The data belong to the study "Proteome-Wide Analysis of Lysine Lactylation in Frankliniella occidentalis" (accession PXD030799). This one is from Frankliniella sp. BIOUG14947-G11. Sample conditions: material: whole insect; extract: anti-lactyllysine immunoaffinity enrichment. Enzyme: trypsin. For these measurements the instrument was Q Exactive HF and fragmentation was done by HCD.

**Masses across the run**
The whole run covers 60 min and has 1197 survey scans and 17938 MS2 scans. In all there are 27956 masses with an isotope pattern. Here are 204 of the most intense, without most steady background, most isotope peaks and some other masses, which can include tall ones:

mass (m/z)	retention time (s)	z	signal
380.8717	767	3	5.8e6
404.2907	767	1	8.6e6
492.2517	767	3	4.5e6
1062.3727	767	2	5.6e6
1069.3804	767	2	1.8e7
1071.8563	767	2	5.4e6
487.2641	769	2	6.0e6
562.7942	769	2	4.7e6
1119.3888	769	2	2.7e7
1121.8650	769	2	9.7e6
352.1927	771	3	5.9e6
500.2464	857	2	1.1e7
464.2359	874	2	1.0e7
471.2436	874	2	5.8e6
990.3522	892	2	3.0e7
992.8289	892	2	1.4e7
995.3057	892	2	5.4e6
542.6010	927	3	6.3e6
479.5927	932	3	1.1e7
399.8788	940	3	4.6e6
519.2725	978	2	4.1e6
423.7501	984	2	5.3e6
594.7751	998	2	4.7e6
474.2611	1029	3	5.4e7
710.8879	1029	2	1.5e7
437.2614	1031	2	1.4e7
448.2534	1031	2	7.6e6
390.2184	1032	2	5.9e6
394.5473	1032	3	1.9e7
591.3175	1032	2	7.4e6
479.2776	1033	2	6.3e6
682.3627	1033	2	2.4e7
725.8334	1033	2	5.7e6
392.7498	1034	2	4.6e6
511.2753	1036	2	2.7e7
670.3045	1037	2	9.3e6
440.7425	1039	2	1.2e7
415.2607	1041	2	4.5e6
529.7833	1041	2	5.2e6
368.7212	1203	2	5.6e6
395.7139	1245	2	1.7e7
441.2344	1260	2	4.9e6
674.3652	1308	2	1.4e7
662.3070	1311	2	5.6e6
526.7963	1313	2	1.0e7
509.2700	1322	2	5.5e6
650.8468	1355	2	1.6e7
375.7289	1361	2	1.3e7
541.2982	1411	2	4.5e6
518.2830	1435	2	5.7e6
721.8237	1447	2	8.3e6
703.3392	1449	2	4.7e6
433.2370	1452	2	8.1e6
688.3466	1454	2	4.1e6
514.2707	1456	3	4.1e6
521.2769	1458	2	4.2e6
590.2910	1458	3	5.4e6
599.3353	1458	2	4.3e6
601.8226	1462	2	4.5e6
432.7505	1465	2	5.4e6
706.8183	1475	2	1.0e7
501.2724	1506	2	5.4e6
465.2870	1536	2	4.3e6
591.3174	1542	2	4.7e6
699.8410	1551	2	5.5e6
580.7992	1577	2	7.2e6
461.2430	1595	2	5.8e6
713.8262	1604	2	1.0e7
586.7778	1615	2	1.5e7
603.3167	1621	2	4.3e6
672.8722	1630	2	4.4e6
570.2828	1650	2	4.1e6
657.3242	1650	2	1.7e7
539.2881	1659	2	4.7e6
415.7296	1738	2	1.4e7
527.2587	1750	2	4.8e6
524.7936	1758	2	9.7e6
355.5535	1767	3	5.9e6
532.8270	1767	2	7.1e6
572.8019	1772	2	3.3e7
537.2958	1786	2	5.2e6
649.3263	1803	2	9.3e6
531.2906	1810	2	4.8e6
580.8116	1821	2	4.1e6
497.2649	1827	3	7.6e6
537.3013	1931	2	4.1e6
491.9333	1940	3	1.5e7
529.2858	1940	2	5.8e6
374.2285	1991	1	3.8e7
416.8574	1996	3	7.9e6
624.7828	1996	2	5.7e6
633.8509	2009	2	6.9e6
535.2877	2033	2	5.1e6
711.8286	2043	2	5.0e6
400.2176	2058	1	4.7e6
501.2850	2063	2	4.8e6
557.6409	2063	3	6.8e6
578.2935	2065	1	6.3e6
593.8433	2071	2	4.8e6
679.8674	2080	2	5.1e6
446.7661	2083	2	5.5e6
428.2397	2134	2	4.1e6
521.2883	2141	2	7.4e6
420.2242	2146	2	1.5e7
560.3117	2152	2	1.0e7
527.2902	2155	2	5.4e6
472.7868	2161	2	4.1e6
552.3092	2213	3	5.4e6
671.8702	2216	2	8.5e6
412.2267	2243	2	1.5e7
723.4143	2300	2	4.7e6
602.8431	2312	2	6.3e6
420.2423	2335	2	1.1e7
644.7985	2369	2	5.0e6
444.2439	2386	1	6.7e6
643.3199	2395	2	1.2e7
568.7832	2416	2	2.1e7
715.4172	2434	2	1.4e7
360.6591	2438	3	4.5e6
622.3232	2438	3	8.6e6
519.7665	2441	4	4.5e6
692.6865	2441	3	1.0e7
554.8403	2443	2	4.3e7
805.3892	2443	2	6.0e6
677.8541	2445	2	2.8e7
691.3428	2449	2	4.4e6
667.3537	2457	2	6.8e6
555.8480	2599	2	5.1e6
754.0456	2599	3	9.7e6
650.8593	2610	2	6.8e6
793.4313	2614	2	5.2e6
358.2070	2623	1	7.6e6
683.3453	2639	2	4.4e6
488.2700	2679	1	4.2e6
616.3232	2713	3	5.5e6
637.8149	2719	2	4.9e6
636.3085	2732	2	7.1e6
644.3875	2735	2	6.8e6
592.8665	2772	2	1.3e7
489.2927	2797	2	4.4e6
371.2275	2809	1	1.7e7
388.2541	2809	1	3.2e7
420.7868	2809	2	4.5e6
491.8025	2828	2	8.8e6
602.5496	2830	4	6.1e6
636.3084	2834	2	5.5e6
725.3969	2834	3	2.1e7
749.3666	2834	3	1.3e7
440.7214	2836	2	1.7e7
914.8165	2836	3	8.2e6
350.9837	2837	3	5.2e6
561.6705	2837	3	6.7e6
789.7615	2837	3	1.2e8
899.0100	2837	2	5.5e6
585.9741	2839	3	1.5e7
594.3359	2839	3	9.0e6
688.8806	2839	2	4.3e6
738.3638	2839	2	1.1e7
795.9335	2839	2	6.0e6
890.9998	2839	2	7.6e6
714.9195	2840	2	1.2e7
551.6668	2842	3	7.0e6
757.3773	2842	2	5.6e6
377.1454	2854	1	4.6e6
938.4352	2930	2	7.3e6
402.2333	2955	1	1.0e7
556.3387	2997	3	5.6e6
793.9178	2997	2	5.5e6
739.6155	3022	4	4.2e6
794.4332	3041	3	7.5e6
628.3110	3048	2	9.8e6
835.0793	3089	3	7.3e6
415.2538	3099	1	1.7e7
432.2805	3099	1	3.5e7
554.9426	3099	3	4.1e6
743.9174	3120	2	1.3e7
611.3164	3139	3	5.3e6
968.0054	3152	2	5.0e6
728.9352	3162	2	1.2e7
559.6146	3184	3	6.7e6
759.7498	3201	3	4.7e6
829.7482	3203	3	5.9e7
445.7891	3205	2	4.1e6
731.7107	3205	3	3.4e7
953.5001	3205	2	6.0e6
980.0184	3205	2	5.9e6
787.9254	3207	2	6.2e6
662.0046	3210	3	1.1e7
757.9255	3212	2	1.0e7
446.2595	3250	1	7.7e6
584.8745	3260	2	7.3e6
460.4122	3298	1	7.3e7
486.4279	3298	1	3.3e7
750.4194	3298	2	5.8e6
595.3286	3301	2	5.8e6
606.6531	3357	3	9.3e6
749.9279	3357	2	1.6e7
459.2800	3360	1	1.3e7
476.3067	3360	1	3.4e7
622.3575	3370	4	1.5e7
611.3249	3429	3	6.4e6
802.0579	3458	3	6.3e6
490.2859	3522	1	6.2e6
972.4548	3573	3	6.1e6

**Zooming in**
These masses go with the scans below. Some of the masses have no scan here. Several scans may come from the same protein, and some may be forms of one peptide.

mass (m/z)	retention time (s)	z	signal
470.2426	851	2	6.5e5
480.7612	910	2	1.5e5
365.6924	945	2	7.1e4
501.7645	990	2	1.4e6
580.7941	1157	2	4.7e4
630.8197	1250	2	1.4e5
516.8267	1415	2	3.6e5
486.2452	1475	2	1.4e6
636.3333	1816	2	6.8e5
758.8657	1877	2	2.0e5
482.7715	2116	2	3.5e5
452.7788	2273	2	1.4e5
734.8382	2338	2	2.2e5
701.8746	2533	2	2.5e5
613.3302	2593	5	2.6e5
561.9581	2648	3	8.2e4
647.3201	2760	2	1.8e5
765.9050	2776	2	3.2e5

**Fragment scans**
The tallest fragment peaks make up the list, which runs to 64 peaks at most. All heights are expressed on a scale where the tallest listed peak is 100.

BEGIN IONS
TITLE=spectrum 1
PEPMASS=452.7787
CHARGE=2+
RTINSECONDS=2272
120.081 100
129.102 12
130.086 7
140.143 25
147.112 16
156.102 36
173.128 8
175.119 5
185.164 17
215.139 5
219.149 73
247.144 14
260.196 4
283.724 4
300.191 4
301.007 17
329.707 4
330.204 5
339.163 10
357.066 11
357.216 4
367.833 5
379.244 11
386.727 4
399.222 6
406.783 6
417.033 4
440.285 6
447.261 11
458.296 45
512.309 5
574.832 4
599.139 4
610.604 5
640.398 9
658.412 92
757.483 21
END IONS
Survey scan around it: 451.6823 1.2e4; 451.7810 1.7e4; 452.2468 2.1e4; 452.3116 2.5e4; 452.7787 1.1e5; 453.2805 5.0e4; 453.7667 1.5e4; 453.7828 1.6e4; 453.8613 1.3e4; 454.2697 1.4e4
Annotated peaks:
y1	147.11
y2	260.20
y4	458.30
y5	658.41
y5^2	329.71
y6	757.48
y6^2	379.24
b2	247.14
b3	447.26
y1-H2O	129.10
y1-NH3	130.09
y4-H2O	440.29
y5-H2O	640.40
a2	219.15
int. TL	215.14
int. VK[Lactyl]	300.19
int. K[Lactyl]PT	399.22
int. K[Lactyl]PTL	512.31
F immonium	120.08
Proposed peptide: FVK[Lactyl]PTLK (fairly confident, 90%)

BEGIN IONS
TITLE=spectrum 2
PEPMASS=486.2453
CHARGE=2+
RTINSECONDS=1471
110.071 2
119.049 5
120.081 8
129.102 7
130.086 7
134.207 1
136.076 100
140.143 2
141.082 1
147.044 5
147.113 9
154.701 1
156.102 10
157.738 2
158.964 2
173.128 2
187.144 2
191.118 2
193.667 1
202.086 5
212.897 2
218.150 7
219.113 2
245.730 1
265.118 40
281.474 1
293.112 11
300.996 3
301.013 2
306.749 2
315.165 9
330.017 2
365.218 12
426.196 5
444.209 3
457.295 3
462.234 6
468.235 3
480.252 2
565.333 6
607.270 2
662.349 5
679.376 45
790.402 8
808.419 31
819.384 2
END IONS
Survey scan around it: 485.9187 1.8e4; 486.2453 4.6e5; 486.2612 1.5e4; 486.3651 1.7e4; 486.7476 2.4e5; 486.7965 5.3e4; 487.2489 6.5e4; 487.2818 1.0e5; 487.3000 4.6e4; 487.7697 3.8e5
Annotated peaks:
y1	147.11
y2	218.15
y3	365.22
y4	565.33
y5	679.38
y6	808.42
b2	293.11
b4	607.27
y1-H2O	129.10
y1-NH3	130.09
y5-NH3	662.35
y6-H2O	790.40
a2	265.12
int. FA-CO	191.12
int. FA	219.11
int. NK[Lactyl]	315.17
int. ENK[Lactyl]-H2O	426.20
int. ENK[Lactyl]	444.21
int. NK[Lactyl]F	462.23
F immonium	120.08
Y immonium	136.08
Proposed peptide: YENK[Lactyl]FAK (fairly confident, 90%)

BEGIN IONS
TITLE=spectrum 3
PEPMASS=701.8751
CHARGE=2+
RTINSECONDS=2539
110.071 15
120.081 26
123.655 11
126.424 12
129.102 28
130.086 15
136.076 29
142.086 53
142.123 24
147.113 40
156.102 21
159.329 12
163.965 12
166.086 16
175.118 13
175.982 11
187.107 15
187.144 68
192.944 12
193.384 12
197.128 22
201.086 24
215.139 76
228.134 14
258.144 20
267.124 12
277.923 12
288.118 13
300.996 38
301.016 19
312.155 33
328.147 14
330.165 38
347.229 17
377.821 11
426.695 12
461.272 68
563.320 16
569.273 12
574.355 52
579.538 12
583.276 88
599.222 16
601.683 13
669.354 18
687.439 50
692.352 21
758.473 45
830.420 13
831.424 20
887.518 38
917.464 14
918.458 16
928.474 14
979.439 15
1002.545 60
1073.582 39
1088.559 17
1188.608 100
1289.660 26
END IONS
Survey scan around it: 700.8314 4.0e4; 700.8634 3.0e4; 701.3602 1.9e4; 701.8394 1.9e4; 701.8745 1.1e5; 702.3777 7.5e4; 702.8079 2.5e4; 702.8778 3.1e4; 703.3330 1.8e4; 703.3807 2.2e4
Annotated peaks:
y1	147.11
y2	347.23
y3	461.27
y4	574.36
y5	687.44
y6	758.47
y7	887.52
y8	1002.55
y9	1073.58
y10	1188.61
y11	1289.66
b2	215.14
b3	330.17
y1-H2O	129.10
y1-NH3	130.09
b2-H2O	197.13
b3-H2O	312.16
a2	187.14
int. EA	201.09
int. LN	228.13
int. TDA	288.12
Proposed peptide: LTDADEALLNK[Lactyl]K (fairly confident, 90%)

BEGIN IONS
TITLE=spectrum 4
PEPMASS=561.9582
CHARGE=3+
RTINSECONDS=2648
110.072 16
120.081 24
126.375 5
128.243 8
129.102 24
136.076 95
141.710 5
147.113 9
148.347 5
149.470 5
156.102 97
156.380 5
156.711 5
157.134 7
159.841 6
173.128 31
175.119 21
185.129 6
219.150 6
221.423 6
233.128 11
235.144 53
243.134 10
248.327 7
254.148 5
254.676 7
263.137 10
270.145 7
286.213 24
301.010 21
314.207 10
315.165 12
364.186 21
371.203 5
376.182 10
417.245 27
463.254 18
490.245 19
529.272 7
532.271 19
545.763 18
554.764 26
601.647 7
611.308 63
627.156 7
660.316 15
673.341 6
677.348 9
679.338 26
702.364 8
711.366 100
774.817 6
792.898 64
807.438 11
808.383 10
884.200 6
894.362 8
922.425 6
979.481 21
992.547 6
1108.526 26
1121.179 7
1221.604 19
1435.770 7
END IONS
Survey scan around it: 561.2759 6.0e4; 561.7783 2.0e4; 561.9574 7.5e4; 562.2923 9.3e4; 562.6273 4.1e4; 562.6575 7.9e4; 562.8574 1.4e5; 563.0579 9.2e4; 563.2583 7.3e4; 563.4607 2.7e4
Annotated peaks:
y1	175.12
y3	417.25
y4	532.27
y5	679.34
y6	807.44
y8	979.48
y8^2	490.25
y9	1108.53
y9^2	554.76
y10	1221.60
y10^2	611.31
y11^2	711.37
y12^2	792.90
b2	263.14
b3	463.25
y9-H2O^2	545.76
y11-H2O^2	702.36
a2	235.14
int. LE	243.13
int. K[Lactyl]L-CO	286.21
int. K[Lactyl]L	314.21
int. YK[Lactyl]	364.19
F immonium	120.08
Y immonium	136.08
Proposed peptide: VYK[Lactyl]LEGDKFDLER (fairly confident, 90%)

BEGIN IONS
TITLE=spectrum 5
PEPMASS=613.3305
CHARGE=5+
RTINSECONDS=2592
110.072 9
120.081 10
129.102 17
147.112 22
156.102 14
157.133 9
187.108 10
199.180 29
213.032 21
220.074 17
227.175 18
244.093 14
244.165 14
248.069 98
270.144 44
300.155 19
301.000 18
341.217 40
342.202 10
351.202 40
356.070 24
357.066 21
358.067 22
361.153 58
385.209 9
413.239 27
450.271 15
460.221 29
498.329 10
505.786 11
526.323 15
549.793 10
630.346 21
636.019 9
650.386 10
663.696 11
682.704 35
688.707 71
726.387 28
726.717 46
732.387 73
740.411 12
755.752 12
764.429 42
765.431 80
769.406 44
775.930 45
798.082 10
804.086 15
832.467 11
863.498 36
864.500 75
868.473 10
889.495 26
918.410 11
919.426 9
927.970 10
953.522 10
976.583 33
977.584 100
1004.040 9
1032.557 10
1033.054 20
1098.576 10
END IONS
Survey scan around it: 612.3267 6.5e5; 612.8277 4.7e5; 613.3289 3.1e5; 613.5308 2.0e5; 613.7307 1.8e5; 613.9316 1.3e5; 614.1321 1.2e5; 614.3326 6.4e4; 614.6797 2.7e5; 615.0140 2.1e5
Annotated peaks:
y1	147.11
y2	244.17
y3	341.22
y12^2	740.41
y13^2	775.93
y14^2	832.47
y15^2	889.50
y16^2	953.52
y16^3	636.02
y17^2	1004.04
y18^2	1032.56
y18^3	688.71
y19^3	732.39
b2	227.18
b3	342.20
b4	413.24
b5	526.32
b7	769.41
b8	868.47
y1-H2O	129.10
a2	199.18
a5	498.33
int. LDA	300.16
H immonium	110.07
y18^2 isotope	1033.05
Proposed peptide: LLDALQDVMGTQNIALHHTKAHNK[Lactyl]PPK (tentative, 50%); else LLDALQDVMGTQNIALHHTK[Lactyl]AHNKPPK (doubtful, 30%)
Positional isomers that this scan does not fully resolve.

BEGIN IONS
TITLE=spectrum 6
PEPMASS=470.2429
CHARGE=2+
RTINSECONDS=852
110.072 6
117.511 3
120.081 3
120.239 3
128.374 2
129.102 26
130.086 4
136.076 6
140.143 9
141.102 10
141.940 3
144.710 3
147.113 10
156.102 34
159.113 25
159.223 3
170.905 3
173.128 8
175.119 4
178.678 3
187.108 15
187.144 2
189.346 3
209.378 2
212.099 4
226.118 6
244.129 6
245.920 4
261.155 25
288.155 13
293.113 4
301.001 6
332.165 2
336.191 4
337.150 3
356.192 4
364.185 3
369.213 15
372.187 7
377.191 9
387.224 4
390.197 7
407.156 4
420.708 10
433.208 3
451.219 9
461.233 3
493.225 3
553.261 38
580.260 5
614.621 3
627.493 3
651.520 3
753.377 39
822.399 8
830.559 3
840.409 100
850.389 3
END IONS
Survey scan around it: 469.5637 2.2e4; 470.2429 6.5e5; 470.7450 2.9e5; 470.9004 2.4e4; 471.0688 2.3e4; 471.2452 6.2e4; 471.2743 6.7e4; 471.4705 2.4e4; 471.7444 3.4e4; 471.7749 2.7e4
Annotated peaks:
y1	147.11
y2	261.16
y3	390.20
y4	553.26
y5	753.38
y5^2	377.19
y6	840.41
y6^2	420.71
b2	187.11
b3	387.22
y1-H2O	129.10
y1-NH3	130.09
y2-NH3	244.13
y3-H2O	372.19
y6-H2O	822.40
b3-H2O	369.21
a2	159.11
parent-H2O^2	461.23
int. SK[Lactyl]	288.16
int. YE	293.11
int. K[Lactyl]Y-CO	336.19
int. K[Lactyl]Y	364.19
int. YEN	407.16
int. SK[Lactyl]Y-H2O	433.21
int. SK[Lactyl]Y	451.22
int. SK[Lactyl]YE	580.26
Y immonium	136.08
Proposed peptide: VSK[Lactyl]YENK (fairly confident, 90%)

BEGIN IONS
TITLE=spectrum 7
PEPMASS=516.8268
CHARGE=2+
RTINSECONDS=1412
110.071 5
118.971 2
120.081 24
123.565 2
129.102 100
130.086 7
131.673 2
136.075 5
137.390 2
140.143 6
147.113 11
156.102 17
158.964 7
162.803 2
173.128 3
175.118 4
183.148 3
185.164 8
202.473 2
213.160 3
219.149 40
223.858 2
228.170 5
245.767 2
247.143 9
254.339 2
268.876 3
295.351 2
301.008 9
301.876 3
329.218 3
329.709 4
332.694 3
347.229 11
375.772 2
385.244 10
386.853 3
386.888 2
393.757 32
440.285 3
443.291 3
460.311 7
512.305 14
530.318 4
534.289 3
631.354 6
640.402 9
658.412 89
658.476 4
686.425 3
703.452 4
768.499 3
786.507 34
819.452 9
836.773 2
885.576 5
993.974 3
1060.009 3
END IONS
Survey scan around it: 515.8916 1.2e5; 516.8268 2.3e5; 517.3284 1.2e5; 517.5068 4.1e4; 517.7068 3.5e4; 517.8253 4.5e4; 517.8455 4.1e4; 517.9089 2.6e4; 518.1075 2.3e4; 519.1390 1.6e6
Against scan 1, this peptide measures about 128.10 Da heavier. Shared peaks include scan 1's b2 and y1. Moved by the same mass, divided by the ion's charge: scan 1's y5 to 786.51 (y6 here), y5^2 to 393.76 (y6^2 here), y6 to 885.58 (y7 here), y6^2 to 443.29 (y7^2 here).
Annotated peaks:
y1	147.11
y2	347.23
y3	460.31
y5	658.41
y5^2	329.71
y6	786.51
y6^2	393.76
y7	885.58
y7^2	443.29
b2	247.14
b6	686.43
y1-H2O	129.10
y1-NH3	130.09
y2-H2O	329.22
y5-H2O	640.40
y6-H2O	768.50
y6-NH3^2	385.24
a2	219.15
int. VK	228.17
int. KPTL	440.29
int. PTLK[Lactyl]	512.31
F immonium	120.08
Proposed peptide: FVKPTLK[Lactyl]K (fairly confident, 90%)

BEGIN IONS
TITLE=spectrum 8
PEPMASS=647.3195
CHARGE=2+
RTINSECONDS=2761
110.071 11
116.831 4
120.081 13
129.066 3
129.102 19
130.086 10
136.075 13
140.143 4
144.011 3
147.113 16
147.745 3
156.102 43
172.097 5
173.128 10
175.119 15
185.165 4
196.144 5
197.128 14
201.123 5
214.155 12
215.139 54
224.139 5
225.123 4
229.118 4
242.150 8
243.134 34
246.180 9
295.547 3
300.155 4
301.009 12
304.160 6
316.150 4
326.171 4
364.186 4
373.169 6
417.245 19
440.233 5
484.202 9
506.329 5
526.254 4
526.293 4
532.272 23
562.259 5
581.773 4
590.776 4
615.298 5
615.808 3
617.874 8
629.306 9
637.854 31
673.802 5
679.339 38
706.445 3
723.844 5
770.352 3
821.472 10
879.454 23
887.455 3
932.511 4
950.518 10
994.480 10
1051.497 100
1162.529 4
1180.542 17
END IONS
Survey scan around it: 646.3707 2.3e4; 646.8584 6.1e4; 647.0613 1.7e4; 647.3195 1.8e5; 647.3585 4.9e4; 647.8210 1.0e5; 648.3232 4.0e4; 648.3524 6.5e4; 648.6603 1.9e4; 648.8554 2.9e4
Against scan 4, the neutral mass is about 390.23 Da lighter. The peaks in common include scan 4's y1, y3, y4 and y5.
Annotated peaks:
y1	175.12
y2	304.16
y3	417.25
y4	532.27
y5	679.34
y6	879.45
y6^2	440.23
y7	994.48
y8	1051.50
y8^2	526.25
y9	1180.54
y9^2	590.78
b2	243.13
b3	300.16
b5	615.30
y9-H2O	1162.53
y9-H2O^2	581.77
b2-H2O	225.12
b6-NH3^2	373.17
a2	215.14
int. DL-CO	201.12
int. DL	229.12
int. DK[Lactyl]	316.15
F immonium	120.08
Proposed peptide: LEGDK[Lactyl]FDLER (fairly confident, 90%)

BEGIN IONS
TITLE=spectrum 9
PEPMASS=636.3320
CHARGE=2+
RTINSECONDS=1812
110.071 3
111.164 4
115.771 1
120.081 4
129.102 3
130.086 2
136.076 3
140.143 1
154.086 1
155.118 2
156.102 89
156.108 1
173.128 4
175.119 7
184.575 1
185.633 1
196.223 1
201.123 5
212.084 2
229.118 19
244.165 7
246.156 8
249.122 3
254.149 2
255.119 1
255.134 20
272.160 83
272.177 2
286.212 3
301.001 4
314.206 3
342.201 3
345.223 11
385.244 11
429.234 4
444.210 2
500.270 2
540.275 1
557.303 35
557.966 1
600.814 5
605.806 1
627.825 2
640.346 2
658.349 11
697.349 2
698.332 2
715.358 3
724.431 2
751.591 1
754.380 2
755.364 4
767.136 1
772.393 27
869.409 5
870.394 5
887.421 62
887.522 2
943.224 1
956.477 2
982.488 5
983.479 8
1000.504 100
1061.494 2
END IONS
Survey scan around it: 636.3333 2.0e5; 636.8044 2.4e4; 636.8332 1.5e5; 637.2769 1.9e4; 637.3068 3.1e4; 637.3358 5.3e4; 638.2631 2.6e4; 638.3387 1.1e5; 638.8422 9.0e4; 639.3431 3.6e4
Annotated peaks:
y1	175.12
y2	246.16
y3	345.22
y5	557.30
y6	658.35
y7	772.39
y8	887.42
y8^2	444.21
y9	1000.50
y10^2	600.81
b2	272.16
b3	385.24
b4	500.27
b6	715.36
y5-NH3	540.28
y6-H2O	640.35
y7-H2O	754.38
y7-NH3	755.36
y8-H2O	869.41
y8-NH3	870.39
y9-H2O	982.49
y9-NH3	983.48
b2-H2O	254.15
b2-NH3	255.13
b6-H2O	697.35
b6-NH3	698.33
a2	244.17
parent-NH3^2	627.83
int. LD-CO	201.12
int. LD	229.12
int. K[Lactyl]L-CO	286.21
int. K[Lactyl]L	314.21
int. K[Lactyl]LD	429.23
Proposed peptide: AK[Lactyl]LDNTPDVAR (fairly confident, 90%)

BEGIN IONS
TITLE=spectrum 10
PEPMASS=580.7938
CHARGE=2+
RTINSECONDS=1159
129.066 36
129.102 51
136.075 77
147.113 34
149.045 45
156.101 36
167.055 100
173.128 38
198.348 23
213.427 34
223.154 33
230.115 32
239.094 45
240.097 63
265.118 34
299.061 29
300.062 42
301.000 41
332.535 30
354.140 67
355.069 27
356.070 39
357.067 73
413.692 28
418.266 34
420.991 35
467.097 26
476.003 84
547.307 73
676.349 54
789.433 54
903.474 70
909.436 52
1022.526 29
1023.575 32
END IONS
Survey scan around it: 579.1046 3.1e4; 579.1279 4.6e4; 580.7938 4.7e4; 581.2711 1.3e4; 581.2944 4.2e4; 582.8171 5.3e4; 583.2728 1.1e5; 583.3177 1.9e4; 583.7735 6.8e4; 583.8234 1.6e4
Annotated peaks:
y1	147.11
y3	418.27
y4	547.31
y5	676.35
y6	789.43
y7	903.47
y1-H2O	129.10
b2-H2O	240.10
b3-H2O	354.14
a2	230.12
Proposed peptide: EQNLEEAK[Lactyl]K (fairly confident, 90%)

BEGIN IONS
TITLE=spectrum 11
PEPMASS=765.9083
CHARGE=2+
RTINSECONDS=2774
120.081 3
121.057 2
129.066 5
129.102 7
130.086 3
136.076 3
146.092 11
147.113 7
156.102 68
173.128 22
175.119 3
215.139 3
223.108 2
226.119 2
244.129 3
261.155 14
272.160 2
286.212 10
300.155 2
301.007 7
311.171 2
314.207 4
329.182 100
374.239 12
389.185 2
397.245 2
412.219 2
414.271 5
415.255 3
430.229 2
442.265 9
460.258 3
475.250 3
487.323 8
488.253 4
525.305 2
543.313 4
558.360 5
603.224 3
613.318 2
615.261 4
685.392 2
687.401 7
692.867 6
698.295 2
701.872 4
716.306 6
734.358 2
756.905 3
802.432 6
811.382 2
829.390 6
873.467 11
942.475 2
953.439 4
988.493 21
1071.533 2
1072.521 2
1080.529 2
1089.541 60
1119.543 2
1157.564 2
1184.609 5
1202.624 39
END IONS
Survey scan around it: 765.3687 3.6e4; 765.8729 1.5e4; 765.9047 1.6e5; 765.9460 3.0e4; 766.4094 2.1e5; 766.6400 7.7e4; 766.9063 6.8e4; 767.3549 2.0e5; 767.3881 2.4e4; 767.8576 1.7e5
Annotated peaks:
y1	147.11
y2	261.16
y3	374.24
y4	487.32
y5	558.36
y6	687.40
y7	802.43
y8	873.47
y9	988.49
y10	1089.54
y11	1202.62
y12^2	701.87
b2	129.07
b3	329.18
b4	442.27
b5	543.31
b11	1157.56
y1-H2O	129.10
y1-NH3	130.09
y2-NH3	244.13
y10-H2O	1071.53
y10-NH3	1072.52
y11-H2O	1184.61
y12-H2O^2	692.87
b3-H2O	311.17
b5-H2O	525.31
a4	414.27
int. LT	215.14
int. AK[Lactyl]	272.16
int. K[Lactyl]L-CO	286.21
int. K[Lactyl]L	314.21
int. K[Lactyl]LT-H2O	397.25
int. K[Lactyl]LT	415.26
Proposed peptide: GAK[Lactyl]LTDADEALLNK (fairly confident, 90%)

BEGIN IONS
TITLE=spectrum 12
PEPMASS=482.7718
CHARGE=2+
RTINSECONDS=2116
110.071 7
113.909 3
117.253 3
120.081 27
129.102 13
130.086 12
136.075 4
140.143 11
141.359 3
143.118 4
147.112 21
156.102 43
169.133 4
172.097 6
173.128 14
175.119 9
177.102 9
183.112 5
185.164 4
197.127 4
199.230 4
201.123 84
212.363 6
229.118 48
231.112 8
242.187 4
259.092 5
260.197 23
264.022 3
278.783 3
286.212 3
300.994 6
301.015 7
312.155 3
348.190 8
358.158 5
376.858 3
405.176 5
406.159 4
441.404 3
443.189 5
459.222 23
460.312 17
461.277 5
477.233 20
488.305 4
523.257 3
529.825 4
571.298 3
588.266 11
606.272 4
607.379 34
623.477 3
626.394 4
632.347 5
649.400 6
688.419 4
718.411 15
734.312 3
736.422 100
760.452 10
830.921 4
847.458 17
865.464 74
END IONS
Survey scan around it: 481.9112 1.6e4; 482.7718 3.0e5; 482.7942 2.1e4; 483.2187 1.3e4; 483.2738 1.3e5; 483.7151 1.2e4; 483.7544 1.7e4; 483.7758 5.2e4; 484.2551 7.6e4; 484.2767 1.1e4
Annotated peaks:
y1	147.11
y2	260.20
y3	460.31
y4	607.38
y5	736.42
y6	865.46
b2	229.12
b3	358.16
y1-H2O	129.10
y1-NH3	130.09
y2-H2O	242.19
y5-H2O	718.41
y6-H2O	847.46
a2	201.12
int. EE	259.09
int. FK[Lactyl]	348.19
int. EEF	406.16
int. EFK[Lactyl]-H2O	459.22
int. FK[Lactyl]L	461.28
int. EFK[Lactyl]	477.23
int. EEFK[Lactyl]	606.27
F immonium	120.08
Proposed peptide: VEEFK[Lactyl]LK (fairly confident, 90%)

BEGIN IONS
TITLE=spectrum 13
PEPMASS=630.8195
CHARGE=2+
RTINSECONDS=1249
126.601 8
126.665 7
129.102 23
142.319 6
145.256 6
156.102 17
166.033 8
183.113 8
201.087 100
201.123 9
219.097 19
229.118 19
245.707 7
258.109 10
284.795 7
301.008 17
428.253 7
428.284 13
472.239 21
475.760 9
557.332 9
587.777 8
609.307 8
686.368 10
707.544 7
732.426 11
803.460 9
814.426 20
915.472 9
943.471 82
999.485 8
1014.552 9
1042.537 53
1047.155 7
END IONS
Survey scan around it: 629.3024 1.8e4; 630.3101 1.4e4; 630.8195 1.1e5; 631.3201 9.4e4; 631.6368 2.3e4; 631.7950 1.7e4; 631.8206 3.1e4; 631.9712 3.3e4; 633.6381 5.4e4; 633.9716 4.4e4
Annotated peaks:
y2	219.10
b3	428.28
b4	557.33
b5	686.37
b6	814.43
b7	943.47
b7^2	472.24
b8	1042.54
y2-H2O	201.09
a7	915.47
int. EV-CO	201.12
int. EV	229.12
int. EQ	258.11
Proposed peptide: KVK[Lactyl]EEQEVEA (leaning, 80%); else K[Lactyl]VKEEQEVEA (doubtful, 5%)
Positional isomers that this scan does not fully resolve.

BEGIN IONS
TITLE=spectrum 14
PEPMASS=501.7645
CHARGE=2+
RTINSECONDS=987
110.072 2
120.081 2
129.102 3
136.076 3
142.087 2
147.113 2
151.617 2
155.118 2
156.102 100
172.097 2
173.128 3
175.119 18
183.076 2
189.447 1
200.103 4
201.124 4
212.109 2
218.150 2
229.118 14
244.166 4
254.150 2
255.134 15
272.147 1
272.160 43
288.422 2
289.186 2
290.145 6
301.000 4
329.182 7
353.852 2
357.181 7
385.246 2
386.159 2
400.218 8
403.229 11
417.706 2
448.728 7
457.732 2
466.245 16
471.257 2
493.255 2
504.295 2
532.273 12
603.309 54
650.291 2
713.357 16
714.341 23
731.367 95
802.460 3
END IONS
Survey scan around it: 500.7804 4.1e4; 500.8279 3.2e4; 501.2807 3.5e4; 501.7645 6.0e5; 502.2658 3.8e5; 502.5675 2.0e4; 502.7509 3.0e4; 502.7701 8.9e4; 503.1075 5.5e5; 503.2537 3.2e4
Annotated peaks:
y1	175.12
y2	290.15
y3	403.23
y4	532.27
y5	603.31
y6	731.37
y7^2	466.25
b2	272.16
b3	400.22
b4	471.26
y6-H2O	713.36
y6-NH3	714.34
y6-H2O^2	357.18
y7-NH3^2	457.73
b2-H2O	254.15
b2-NH3	255.13
a2	244.17
parent-NH3^2	493.26
int. QA	200.10
int. ID-CO	201.12
int. ID	229.12
int. K[Lactyl]Q	329.18
Proposed peptide: AK[Lactyl]QAEIDR (fairly confident, 90%)

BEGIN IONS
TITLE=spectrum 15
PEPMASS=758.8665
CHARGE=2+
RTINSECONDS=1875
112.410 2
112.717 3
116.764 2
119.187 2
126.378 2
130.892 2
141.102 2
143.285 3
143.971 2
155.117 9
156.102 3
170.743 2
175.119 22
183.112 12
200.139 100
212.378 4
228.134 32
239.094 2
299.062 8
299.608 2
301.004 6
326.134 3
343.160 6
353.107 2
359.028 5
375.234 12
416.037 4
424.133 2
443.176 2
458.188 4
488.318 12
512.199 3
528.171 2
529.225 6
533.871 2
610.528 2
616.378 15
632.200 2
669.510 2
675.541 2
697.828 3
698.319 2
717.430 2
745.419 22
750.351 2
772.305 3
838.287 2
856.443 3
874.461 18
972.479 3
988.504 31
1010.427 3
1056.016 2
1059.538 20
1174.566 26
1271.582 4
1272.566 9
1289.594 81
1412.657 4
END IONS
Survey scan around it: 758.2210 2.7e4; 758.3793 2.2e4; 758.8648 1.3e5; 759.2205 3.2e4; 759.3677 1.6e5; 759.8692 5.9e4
Annotated peaks:
y1	175.12
y2	375.23
y3	488.32
y4	616.38
y5	745.42
y6	874.46
y7	988.50
y8	1059.54
y9	1174.57
y10	1289.59
b2	228.13
b3	343.16
b4	458.19
b5	529.23
b7	772.31
y6-H2O	856.44
y10-H2O	1271.58
y10-NH3	1272.57
b3-NH3	326.13
b5-NH3	512.20
a2	200.14
parent-NH3^2	750.35
Proposed peptide: NIDDANEEQLK[Lactyl]R (fairly confident, 90%)

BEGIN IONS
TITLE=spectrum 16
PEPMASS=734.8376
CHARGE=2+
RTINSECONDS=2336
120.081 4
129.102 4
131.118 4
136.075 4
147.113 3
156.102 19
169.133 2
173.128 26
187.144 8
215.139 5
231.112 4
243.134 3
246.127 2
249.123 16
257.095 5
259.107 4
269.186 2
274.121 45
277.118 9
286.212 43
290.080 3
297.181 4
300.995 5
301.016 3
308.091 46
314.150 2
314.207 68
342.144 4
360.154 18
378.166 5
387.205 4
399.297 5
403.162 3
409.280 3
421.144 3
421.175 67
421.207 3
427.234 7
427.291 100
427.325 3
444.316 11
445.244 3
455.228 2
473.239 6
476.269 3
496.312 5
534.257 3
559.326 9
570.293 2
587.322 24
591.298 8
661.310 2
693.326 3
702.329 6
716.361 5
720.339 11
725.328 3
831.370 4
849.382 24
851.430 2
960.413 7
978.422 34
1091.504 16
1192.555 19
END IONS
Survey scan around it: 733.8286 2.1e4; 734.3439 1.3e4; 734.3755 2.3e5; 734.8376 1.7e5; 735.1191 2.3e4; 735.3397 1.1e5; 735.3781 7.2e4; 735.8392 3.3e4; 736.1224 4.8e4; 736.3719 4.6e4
Annotated peaks:
y1	147.11
y3	476.27
y4	591.30
y5	720.34
y6	849.38
y7	978.42
y8	1091.50
y9	1192.56
b2	277.12
b3	378.17
y1-H2O	129.10
y5-H2O	702.33
y6-H2O	831.37
y7-H2O	960.41
y10-H2O^2	661.31
b2-H2O	259.11
b3-H2O	360.15
b4-H2O	473.24
a2	249.12
F immonium	120.08
Proposed peptide: EFTLEEEDK[Lactyl]EK (fairly confident, 90%)

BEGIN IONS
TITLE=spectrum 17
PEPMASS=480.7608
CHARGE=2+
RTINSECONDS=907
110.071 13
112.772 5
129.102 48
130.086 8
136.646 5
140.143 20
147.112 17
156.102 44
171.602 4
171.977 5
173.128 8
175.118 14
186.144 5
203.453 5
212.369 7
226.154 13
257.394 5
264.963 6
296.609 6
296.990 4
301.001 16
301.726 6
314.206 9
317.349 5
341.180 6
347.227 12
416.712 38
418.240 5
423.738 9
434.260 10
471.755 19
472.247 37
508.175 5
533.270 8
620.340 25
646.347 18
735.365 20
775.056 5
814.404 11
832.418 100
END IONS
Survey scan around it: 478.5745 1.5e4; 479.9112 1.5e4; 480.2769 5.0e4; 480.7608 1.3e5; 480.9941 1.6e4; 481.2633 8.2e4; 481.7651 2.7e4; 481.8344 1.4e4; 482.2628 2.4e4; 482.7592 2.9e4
Annotated peaks:
y1	147.11
y2	347.23
y3	434.26
y4	620.34
y5	735.37
y6	832.42
y6^2	416.71
b2	226.15
b3	341.18
b6	814.40
y1-H2O	129.10
y1-NH3	130.09
parent-H2O^2	471.76
parent-NH3^2	472.25
Proposed peptide: KPDWSK[Lactyl]K (fairly confident, 90%)

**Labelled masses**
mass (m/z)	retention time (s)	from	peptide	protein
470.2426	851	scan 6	VSK[Lactyl]YENK	Troponin I (A0A6J1SEU8)
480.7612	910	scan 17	KPDWSK[Lactyl]K	Troponin I (A0A6J1SEU8)
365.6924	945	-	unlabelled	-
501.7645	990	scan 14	AK[Lactyl]QAEIDR	Troponin I (A0A6J1SEU8)
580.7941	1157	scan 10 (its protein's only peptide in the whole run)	EQNLEEAK[Lactyl]K	Asparagine--tRNA ligase, cytoplasmic (A0A6J1S795) (rests on one peptide)
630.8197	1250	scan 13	KVK[Lactyl]EEQEVEA (site uncertain)	Troponin I (A0A6J1SEU8)
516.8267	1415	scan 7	FVKPTLK[Lactyl]K	Troponin I (A0A6J1SEU8)
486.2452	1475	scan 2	YENK[Lactyl]FAK	Troponin I (A0A6J1SEU8)
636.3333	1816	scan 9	AK[Lactyl]LDNTPDVAR	Isocitrate dehydrogenase [NADP] (A0A6J1SLU7)
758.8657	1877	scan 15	NIDDANEEQLK[Lactyl]R	a variant or close relative of Troponin I (A0A6J1SEU8)
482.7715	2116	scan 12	VEEFK[Lactyl]LK	Isocitrate dehydrogenase [NADP] (A0A6J1SLU7)
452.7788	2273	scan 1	FVK[Lactyl]PTLK	Troponin I (A0A6J1SEU8)
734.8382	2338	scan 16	EFTLEEEDK[Lactyl]EK	Troponin I (A0A6J1SEU8)
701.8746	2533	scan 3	LTDADEALLNK[Lactyl]K	40S ribosomal protein S8 (A0A6J1TKS2)
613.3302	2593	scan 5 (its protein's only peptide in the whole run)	LLDALQDVMGTQNIALHHTKAHNK[Lactyl]PPK (site uncertain)	Probable alpha-ketoglutarate-dependent hypophosphite dioxygenase (A0A6J1SE79) (rests on one peptide)
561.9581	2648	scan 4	VYK[Lactyl]LEGDKFDLER	Troponin I (A0A6J1SEU8)
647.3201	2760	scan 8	LEGDK[Lactyl]FDLER	Troponin I (A0A6J1SEU8)
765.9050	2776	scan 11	GAK[Lactyl]LTDADEALLNK	40S ribosomal protein S8 (A0A6J1TKS2)

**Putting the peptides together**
- Scans 1, 2, 4, 6, 7, 8, 13, 14, 15, 16 and 17: 11 peptides of Troponin I (LOC113207274, A0A6J1SEU8, Frankliniella occidentalis) or of its close relatives.
- Scans 3 and 11: 2 peptides of 40S ribosomal protein S8 (LOC113216693, A0A6J1TKS2, Frankliniella occidentalis). These scans cover residues 126-140 of its 208 residues.
- Scans 9 and 12: 2 peptides of Isocitrate dehydrogenase [NADP] (LOC113207798, A0A6J1SLU7, Frankliniella occidentalis). These scans cover residues 120-126 and 379-389 of its 446 residues.